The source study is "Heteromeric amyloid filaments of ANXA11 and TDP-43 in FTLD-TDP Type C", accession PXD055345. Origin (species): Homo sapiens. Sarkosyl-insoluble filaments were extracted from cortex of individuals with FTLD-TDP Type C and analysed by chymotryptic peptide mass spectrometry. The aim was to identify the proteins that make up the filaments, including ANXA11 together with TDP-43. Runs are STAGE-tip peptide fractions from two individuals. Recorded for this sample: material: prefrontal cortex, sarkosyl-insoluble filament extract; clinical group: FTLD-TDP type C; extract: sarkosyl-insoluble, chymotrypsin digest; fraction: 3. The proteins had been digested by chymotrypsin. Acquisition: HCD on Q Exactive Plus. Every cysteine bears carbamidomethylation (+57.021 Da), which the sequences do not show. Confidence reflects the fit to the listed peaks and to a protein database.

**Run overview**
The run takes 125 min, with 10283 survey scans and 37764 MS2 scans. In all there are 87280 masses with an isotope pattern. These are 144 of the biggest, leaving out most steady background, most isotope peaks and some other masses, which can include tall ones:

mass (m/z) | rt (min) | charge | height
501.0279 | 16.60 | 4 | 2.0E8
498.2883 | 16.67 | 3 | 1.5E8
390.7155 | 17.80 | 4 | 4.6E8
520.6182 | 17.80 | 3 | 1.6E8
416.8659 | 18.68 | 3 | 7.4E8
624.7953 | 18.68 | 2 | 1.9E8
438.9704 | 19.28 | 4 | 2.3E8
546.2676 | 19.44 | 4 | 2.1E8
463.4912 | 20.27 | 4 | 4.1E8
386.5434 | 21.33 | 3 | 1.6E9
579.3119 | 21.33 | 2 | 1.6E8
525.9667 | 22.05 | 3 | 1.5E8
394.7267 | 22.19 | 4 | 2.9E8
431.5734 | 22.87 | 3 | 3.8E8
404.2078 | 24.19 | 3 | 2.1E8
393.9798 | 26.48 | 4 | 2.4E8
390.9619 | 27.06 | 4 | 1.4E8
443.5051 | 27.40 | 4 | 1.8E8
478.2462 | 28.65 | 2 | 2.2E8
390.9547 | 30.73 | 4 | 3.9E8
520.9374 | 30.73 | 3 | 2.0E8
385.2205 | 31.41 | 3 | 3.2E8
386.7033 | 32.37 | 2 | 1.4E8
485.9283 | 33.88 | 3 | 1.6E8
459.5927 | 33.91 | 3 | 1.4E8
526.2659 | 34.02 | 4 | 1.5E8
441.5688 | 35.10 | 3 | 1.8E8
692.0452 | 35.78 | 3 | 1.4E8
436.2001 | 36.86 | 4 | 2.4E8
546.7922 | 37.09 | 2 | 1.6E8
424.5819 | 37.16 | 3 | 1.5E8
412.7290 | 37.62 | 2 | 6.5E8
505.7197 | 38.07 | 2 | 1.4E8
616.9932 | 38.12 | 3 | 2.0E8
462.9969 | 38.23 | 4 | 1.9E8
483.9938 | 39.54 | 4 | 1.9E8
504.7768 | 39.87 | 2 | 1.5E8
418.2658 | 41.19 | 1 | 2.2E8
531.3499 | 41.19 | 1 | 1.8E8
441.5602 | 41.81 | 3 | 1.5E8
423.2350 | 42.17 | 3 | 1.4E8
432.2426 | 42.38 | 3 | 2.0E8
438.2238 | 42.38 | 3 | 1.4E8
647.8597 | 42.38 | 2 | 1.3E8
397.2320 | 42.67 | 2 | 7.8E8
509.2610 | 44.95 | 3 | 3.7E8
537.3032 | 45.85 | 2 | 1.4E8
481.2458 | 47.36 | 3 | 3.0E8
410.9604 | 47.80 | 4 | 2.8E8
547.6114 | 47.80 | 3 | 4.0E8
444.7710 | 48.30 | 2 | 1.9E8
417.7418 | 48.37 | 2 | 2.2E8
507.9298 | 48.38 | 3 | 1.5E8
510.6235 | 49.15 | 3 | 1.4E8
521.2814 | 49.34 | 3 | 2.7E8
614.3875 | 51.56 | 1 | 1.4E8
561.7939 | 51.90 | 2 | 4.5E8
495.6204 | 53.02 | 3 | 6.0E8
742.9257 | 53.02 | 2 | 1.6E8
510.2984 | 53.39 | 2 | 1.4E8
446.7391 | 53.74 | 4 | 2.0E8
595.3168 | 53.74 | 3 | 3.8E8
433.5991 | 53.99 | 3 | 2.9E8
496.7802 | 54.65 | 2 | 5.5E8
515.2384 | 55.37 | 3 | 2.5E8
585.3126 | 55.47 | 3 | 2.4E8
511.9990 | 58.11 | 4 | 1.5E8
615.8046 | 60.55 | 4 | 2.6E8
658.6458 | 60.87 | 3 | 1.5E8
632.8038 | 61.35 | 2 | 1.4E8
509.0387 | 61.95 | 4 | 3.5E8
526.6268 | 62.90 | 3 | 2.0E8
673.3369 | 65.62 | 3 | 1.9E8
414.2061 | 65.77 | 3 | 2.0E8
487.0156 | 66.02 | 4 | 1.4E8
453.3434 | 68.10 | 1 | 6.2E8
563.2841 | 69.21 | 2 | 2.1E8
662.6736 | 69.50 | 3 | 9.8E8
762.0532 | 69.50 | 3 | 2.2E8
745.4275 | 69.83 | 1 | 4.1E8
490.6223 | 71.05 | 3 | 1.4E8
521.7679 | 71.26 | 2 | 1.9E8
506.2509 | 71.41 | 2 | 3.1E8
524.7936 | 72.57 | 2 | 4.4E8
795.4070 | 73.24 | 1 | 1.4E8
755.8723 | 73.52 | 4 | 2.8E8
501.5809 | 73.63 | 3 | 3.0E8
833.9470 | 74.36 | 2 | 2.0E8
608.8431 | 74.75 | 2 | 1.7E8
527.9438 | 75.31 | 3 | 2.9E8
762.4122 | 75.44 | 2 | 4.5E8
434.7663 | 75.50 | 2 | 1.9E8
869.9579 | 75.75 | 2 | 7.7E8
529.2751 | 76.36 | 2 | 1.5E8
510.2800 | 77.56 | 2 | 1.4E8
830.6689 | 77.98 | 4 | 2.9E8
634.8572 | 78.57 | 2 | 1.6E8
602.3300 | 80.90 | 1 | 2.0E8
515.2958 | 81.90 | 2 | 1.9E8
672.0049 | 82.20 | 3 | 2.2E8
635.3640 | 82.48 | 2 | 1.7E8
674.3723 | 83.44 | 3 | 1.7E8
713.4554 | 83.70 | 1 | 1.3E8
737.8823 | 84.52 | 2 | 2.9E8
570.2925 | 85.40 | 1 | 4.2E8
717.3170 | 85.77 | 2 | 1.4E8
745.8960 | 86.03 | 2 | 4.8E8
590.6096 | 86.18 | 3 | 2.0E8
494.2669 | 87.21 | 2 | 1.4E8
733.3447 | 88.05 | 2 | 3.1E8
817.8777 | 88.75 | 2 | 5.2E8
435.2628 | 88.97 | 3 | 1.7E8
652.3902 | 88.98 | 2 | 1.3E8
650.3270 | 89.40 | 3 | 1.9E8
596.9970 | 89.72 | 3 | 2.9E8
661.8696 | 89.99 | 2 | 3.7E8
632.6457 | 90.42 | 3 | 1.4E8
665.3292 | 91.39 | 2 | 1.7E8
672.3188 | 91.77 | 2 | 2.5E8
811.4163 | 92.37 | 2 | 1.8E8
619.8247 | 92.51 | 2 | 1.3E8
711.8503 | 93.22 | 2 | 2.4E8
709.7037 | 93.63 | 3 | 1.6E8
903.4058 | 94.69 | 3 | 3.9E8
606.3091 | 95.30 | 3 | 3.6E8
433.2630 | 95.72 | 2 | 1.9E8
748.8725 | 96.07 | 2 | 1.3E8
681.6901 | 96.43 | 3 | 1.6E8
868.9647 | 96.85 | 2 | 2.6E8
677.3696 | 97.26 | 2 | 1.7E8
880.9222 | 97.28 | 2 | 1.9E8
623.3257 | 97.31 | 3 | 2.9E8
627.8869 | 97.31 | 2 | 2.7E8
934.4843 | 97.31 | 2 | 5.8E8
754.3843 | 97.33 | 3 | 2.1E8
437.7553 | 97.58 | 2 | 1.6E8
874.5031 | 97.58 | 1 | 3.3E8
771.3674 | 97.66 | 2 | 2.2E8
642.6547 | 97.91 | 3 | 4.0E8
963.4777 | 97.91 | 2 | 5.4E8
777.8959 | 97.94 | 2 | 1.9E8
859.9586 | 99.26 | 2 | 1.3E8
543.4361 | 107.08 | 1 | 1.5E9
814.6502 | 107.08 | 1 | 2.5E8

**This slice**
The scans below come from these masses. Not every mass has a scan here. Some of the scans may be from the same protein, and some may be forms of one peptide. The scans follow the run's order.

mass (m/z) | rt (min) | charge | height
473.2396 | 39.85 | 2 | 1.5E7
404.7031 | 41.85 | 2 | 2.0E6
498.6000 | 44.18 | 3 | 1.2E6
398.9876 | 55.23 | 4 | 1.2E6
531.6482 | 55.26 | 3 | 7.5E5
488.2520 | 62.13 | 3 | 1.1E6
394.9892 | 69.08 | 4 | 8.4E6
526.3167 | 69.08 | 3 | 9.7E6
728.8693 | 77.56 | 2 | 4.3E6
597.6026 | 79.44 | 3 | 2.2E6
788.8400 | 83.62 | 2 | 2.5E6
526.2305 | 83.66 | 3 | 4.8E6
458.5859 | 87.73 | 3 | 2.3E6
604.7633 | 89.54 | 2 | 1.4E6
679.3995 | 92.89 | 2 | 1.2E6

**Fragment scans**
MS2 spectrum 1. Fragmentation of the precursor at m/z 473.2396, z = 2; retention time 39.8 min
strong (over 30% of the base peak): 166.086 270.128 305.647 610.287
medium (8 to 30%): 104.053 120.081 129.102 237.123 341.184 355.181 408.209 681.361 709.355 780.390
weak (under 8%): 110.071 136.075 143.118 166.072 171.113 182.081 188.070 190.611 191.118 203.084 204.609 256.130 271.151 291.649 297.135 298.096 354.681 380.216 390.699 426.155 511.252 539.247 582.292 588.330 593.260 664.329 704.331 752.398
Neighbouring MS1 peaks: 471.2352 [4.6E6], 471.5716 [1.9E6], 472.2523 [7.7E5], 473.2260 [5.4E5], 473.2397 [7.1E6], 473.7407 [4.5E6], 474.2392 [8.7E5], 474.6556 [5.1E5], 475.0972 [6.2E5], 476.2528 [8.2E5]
Assignment: RNHMAVAF (confidence 99%)
Fragment assignments: 305.647 is b5++ | 270.128 is b4++ | 610.287 is b5 | 166.086 is y1 | 355.181 is b6++ | 408.209 is b3 | 709.355 is b6 | 120.081 is imm(F) | 237.123 is y2 | 681.361 is a6 | 104.053 is imm(M) | 780.390 is b7 | 752.398 is a7 | 539.247 is b4 | 582.292 is a5 | 390.699 is b7++ | 171.113 is AV internal | 110.071 is imm(H) | 143.118 is AV-CO internal | 203.084 is MA internal | 297.135 is b5-NH3++ | 511.252 is a4 | 593.260 is b5-NH3 | 380.216 is a3 | 271.151 is b2

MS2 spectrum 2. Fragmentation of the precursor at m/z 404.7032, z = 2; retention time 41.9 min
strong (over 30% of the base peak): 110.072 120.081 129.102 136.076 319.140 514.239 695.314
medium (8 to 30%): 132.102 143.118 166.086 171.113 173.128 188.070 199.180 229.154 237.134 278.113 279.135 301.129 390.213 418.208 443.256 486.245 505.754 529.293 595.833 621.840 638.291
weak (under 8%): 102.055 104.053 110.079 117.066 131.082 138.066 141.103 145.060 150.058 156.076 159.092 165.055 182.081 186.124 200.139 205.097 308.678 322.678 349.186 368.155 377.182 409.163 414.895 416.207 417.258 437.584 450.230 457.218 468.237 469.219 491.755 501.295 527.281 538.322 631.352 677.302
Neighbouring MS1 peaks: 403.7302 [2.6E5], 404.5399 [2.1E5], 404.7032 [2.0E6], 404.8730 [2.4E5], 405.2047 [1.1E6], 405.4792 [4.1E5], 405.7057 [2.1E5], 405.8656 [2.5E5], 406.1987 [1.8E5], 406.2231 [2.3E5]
Assignment: IGGYVHY (confidence 99%)
Fragment assignments: 319.140 is y2 | 110.072 is imm(H) | 695.314 is y6 | 136.076 is imm(Y) | 278.113 is GGY internal | 171.113 is b2 | 301.129 is y2-H2O | 418.208 is y3 | 638.291 is y5 | 143.118 is a2 | 200.139 is a3 | 182.081 is y1 | 377.182 is GGYV internal | 457.218 is GYVH internal

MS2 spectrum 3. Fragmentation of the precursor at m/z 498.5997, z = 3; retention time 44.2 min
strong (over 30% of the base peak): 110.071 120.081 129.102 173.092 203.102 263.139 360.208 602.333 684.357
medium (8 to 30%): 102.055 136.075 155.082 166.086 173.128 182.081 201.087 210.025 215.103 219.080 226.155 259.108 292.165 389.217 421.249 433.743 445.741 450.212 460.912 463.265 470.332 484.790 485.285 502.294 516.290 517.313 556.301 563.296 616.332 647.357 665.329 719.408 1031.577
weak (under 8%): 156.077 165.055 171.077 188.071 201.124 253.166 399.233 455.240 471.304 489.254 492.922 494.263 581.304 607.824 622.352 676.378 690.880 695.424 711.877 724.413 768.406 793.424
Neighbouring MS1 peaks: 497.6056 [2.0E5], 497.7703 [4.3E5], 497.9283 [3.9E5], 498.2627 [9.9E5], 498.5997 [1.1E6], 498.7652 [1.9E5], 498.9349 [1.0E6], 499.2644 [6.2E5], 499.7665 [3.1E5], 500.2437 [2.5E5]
Assignment: AEIRPKNDLGHPF (confidence 90%)
Fragment assignments: 120.081 is imm(F) | 263.139 is y2 | 110.071 is imm(H) | 173.092 is a2 | 616.332 is b11++ | 647.357 is y11++ | 102.055 is imm(E) | 201.087 is b2 | 166.086 is y1 | 492.922 is precursor-NH3+++ | 711.877 is y12++ | 399.233 is EIR internal | 695.424 is b6 | 607.824 is b11-NH3++

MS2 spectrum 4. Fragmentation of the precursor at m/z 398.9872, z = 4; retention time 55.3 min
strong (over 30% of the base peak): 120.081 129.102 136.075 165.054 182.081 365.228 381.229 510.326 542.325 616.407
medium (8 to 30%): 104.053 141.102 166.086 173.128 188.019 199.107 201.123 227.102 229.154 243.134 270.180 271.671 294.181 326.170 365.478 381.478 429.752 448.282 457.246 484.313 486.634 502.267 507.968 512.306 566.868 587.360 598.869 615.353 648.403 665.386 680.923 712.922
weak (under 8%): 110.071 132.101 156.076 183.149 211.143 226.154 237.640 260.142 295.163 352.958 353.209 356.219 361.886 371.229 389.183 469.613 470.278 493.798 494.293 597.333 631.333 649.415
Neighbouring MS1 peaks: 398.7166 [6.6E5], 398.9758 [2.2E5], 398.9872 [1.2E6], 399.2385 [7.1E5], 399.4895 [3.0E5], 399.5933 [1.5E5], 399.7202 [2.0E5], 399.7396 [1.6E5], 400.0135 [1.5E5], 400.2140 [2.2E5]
Assignment: APEVLPKPRM[+15.9949]RGLL (confidence 99%)
Fragment assignments: 510.326 is y9-CH4SO++ | 542.325 is y9++ | 381.229 is y6++ | 680.923 is y12-CH4SO++ | 648.403 is y11++ | 507.968 is y13+++ | 104.053 is imm(M) | 712.922 is y12++ | 429.752 is y7++ | 598.869 is y10++ | 566.868 is y10-CH4SO++ | 141.102 is a2 | 132.101 is y1 | 361.886 is y9+++ | 493.798 is y8++

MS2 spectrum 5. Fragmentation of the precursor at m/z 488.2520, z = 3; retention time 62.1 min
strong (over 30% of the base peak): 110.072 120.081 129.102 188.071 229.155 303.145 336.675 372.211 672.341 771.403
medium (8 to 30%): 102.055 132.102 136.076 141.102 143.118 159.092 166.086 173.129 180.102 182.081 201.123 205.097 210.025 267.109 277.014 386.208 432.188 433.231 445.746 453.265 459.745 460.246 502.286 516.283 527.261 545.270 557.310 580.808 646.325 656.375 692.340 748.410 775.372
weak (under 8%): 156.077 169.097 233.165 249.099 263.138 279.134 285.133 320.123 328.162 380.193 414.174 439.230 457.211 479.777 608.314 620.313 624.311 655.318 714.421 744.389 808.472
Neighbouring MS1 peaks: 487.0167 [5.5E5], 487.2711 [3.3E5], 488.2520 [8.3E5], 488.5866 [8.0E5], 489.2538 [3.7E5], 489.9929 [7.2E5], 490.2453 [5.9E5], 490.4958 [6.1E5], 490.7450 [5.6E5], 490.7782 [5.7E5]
Assignment: SKRQGDVFLEHF (confidence 99%)
Fragment assignments: 110.072 is imm(H) | 120.081 is imm(F) | 336.675 is b6++ | 303.145 is y2 | 672.341 is b6 | 771.403 is b7 | 692.340 is y5 | 545.270 is y4 | 166.086 is y1 | 386.208 is b7++ | 516.283 is b9++ | 432.188 is y3 | 267.109 is EH internal | 557.310 is b5 | 580.808 is b10++ | 102.055 is imm(E) | 527.261 is y4-H2O | 459.745 is b8++ | 328.162 is b6-NH3++ | 380.193 is LEH internal | 655.318 is b6-NH3 | 624.311 is y10++ | 249.099 is EH-H2O internal | 414.174 is y3-H2O | 285.133 is y2-H2O | 457.211 is RQGD internal

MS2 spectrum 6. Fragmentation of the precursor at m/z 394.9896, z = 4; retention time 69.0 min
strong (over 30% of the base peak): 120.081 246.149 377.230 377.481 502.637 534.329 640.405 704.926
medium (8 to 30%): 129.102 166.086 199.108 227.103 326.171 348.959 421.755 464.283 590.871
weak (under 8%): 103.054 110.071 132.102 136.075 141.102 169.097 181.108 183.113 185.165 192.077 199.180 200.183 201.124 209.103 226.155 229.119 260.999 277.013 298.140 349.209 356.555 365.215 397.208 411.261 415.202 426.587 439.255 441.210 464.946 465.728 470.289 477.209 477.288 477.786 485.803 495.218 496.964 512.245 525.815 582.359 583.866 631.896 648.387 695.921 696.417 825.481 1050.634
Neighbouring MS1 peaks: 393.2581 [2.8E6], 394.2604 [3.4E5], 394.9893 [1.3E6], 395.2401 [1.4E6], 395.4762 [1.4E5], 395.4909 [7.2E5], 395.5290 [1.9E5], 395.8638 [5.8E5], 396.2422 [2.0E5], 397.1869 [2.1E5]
Against scan 4, the neutral mass is about 15.99 Da lighter. The peaks in common include that scan's y1. Moved by the same mass, divided by the ion's charge: that scan's y7++ to 421.755, y8++ to 485.803, y9++ to 534.329, y9+++ to 356.555, y10++ to 590.871.
Assignment: APEVLPKPRMRGLL (confidence 99%)
Fragment assignments: 534.329 is y9++ | 377.230 is y13++++ | 640.405 is y11++ | 704.926 is y12++ | 377.481 is y13++++ iso1 | 502.637 is y13+++ | 421.755 is y7++ | 227.103 is PE internal | 590.871 is y10++ | 199.108 is PE-CO internal | 326.171 is PEV internal | 141.102 is a2 | 201.124 is EV-CO internal | 226.155 is PK internal | 356.555 is y9+++ | 485.803 is y8++ | 525.815 is y9-NH3++ | 696.417 is y12-NH3++ | 229.119 is EV internal | 825.481 is y7-NH3 | 695.921 is y12-H2O++ | 439.255 is PEVL internal | 132.102 is y1 | 169.097 is b2 | 631.896 is y11-NH3++ | 298.140 is b3 | 397.208 is b4 | 582.359 is y10-NH3++ | 470.289 is y12+++ | 477.288 is y8-NH3++

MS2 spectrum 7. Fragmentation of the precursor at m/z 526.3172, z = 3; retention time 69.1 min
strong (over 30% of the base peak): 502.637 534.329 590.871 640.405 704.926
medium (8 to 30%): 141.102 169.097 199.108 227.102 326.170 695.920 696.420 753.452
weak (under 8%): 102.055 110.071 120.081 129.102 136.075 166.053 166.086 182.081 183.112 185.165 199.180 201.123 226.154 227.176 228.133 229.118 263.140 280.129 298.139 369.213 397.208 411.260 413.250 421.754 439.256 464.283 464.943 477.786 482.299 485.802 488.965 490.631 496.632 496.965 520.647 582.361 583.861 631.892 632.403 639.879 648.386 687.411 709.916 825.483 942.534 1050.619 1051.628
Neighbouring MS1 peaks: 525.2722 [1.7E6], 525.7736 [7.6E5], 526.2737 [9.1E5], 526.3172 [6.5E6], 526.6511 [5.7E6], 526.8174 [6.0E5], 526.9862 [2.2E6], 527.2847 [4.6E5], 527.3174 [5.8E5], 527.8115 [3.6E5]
The same neutral mass as scan 6, in a different charge state and at about the same time. Recurring here: scan 6's b4, y7++, y8++, y9++, y10++, y11++, y12++ and y13+++.
Assignment: APEVLPKPRMRGLL (confidence 99%)
Fragment assignments: 704.926 is y12++ | 502.637 is y13+++ | 640.405 is y11++ | 534.329 is y9++ | 590.871 is y10++ | 141.102 is a2 | 227.102 is PE internal | 753.452 is y13++ | 169.097 is b2 | 199.108 is PE-CO internal | 696.420 is y12-NH3++ | 695.920 is y12-H2O++ | 326.170 is PEV internal | 298.139 is b3 | 825.483 is y7-NH3 | 201.123 is EV-CO internal | 229.118 is EV internal | 226.154 is PK internal | 102.055 is imm(E) | 631.892 is y11-NH3++ | 397.208 is b4 | 582.361 is y10-NH3++ | 421.754 is y7++ | 439.256 is PEVL internal | 369.213 is a4 | 227.176 is y2-H2O | 280.129 is b3-H2O | 1051.628 is y9-NH3 iso1 | 1050.619 is y9-NH3 | 485.802 is y8++

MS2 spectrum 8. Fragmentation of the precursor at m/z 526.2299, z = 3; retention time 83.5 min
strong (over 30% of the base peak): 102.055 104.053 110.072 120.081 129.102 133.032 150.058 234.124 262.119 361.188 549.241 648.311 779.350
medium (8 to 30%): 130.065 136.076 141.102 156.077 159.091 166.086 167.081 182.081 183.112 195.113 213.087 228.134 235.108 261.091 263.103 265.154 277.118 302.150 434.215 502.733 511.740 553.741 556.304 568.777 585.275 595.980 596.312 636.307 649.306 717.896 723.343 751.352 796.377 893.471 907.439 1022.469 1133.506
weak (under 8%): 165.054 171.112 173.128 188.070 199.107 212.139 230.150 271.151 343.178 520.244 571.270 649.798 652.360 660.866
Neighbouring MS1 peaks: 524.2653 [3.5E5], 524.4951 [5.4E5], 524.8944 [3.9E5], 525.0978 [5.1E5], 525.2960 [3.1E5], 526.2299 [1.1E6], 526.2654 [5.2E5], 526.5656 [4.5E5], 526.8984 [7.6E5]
Assignment: RNYDVMKDFEEM (confidence 99%)
Fragment assignments: 150.058 is y1 | 549.241 is b4 | 120.081 is imm(F) | 779.350 is b6 | 104.053 is imm(M) | 648.311 is b5 | 102.055 is imm(E) | 261.091 is y2-H2O | 235.108 is DF-CO internal | 136.076 is imm(Y) | 511.740 is b8++ | 751.352 is a6 | 263.103 is DF internal | 502.733 is b8-H2O++ | 907.439 is b7 | 585.275 is b9++ | 434.215 is b3 | 1022.469 is b8 | 277.118 is FE internal | 649.798 is b10++ | 271.151 is b2

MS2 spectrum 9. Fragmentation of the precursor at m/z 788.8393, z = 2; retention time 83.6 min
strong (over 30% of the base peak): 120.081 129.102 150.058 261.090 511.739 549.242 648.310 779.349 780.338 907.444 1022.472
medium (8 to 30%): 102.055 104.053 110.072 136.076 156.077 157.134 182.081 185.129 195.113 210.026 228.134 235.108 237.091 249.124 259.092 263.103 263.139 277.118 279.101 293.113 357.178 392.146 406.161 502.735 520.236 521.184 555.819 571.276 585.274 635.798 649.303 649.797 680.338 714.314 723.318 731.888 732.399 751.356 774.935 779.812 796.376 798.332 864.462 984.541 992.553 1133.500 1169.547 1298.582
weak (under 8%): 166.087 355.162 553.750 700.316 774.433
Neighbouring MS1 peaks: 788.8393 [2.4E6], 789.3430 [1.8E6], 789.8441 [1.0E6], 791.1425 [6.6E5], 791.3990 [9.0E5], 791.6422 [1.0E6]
The same neutral mass as scan 8, in a different charge state and at about the same time. Recurring here: that scan's b5, b6, b7, b8, b8++, b9++, b10++ and y1.
Assignment: RNYDVMKDFEEM (confidence 99%)
Fragment assignments: 779.349 is b6 | 549.242 is b4 | 648.310 is b5 | 120.081 is imm(F) | 511.739 is b8++ | 907.444 is b7 | 1022.472 is b8 | 150.058 is y1 | 261.090 is y2-H2O | 714.314 is b11++ | 585.274 is b9++ | 235.108 is DF-CO internal | 649.797 is b10++ | 502.735 is b8-H2O++ | 263.103 is DF internal | 751.356 is a6 | 277.118 is FE internal | 1298.582 is b10 | 392.146 is DFE internal | 104.053 is imm(M) | 259.092 is EE internal | 798.332 is y6 | 1169.547 is b9 | 136.076 is imm(Y) | 279.101 is y2 | 249.124 is FE-CO internal | 102.055 is imm(E) | 521.184 is DFEE internal | 520.236 is KDFE internal | 406.161 is FEE internal

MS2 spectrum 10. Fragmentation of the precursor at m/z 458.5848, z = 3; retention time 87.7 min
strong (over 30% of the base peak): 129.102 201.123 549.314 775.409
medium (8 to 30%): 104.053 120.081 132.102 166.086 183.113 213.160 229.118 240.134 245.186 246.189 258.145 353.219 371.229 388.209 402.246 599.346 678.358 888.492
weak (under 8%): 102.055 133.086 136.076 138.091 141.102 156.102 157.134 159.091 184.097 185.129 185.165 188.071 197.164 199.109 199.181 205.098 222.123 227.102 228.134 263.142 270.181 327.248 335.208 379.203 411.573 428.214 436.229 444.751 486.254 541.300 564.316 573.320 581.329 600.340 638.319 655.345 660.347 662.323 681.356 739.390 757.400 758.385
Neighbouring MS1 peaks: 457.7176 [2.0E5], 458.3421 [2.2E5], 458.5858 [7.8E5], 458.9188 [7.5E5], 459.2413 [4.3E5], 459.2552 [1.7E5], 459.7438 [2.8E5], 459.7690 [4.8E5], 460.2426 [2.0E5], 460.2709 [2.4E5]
Assignment: DLEKLPEFNRL (confidence 99%)
Fragment assignments: 201.123 is a2 | 775.409 is y6 | 549.314 is y4 | 240.134 is EK-H2O internal | 120.081 is imm(F) | 371.229 is LEK internal | 388.209 is y6++ | 678.358 is y5 | 353.219 is LEK-H2O internal | 258.145 is EK internal | 402.246 is y3 | 888.492 is y7 | 229.118 is b2 | 132.102 is y1 | 599.346 is b5 | 660.347 is y5-H2O | 227.102 is PE internal | 581.329 is b5-H2O | 379.203 is y6-H2O++ | 573.320 is y9++ | 102.055 is imm(E) | 199.109 is PE-CO internal | 564.316 is y9-H2O++ | 758.385 is y6-NH3 | 486.254 is b4 | 757.400 is y6-H2O | 444.751 is y7++

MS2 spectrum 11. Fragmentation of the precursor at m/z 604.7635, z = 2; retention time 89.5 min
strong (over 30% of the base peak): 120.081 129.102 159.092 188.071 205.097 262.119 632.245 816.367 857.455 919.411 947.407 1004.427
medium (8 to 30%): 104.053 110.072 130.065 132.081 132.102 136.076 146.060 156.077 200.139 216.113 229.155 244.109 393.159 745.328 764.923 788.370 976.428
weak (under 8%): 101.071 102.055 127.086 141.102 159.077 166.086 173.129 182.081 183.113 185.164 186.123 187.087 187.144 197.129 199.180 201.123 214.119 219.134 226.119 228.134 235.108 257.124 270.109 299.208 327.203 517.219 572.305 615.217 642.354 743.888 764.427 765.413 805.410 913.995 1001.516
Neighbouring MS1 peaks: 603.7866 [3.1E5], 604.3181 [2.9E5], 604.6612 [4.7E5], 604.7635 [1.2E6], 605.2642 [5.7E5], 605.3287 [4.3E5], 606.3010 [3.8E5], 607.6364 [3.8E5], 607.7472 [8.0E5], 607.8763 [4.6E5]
Assignment: DRNMDIAMGW (confidence 99%)
Fragment assignments: 262.119 is y2 | 205.097 is y1 | 816.367 is b7 | 632.245 is b5 | 947.407 is b8 | 919.411 is a8 | 159.092 is imm(W) | 1004.427 is b9 | 745.328 is b6 | 104.053 is imm(M) | 788.370 is a7 | 244.109 is y2-H2O | 976.428 is a9 | 393.159 is y3 | 187.087 is y1-H2O | 517.219 is b4 | 615.217 is b5-NH3

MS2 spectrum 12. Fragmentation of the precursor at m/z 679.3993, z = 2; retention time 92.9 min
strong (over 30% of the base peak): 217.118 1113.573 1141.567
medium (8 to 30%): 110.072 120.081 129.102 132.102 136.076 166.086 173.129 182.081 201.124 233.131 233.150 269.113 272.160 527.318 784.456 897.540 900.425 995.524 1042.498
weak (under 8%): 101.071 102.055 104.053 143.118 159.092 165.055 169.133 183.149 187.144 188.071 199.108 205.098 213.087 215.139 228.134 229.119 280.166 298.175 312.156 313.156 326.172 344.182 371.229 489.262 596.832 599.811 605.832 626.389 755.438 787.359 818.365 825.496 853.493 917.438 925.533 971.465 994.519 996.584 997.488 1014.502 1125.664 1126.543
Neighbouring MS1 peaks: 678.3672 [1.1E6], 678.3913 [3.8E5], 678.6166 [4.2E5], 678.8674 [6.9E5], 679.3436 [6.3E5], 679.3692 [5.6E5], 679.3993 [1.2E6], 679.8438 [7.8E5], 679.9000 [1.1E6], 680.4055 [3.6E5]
Assignment: SLAVKDGLIVETL (confidence 99%)
Fragment assignments: 173.129 is a2 | 233.150 is y2 | 201.124 is b2 | 897.540 is b9 | 132.102 is y1 | 272.160 is b3 | 784.456 is b8 | 102.055 is imm(E) | 215.139 is y2-H2O | 344.182 is y3-H2O | 371.229 is b4

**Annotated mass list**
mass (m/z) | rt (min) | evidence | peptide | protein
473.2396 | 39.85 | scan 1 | RNHMAVAF | COX6C
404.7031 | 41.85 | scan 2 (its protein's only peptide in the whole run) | IGGYVHY | TMEM101 (rests on one peptide)
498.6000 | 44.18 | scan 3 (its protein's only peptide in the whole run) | AEIRPKNDLGHPF | AGL (rests on one peptide)
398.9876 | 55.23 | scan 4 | APEVLPKPRM[+15.9949]RGLL | COX6C
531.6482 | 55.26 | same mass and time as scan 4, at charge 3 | APEVLPKPRM[+15.9949]RGLL | COX6C
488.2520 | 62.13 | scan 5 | SKRQGDVFLEHF | EARS2
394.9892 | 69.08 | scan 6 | APEVLPKPRMRGLL | COX6C
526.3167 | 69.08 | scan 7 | APEVLPKPRMRGLL | COX6C
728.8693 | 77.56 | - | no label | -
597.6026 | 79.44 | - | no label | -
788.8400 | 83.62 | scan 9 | RNYDVMKDFEEM | COX6C
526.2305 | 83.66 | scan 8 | RNYDVMKDFEEM | COX6C
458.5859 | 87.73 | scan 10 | DLEKLPEFNRL | EARS2
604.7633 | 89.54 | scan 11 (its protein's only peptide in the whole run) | DRNMDIAMGW | TRMT10C (rests on one peptide)
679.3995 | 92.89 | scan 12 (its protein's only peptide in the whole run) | SLAVKDGLIVETL | ZMYND11 (rests on one peptide)

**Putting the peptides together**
- Scans 1, 4, 6, 7, 8 and 9: 3 peptides of Cytochrome c oxidase subunit 6C (COX6C, P09669). These scans cover residues 2-15, 20-27 and 54-65 of its 75 residues.
- Scans 5 and 10: 2 peptides of Nondiscriminating glutamyl-tRNA synthetase EARS2, mitochondrial (EARS2, Q5JPH6). These scans cover residues 286-297 and 347-357 of its 523 residues.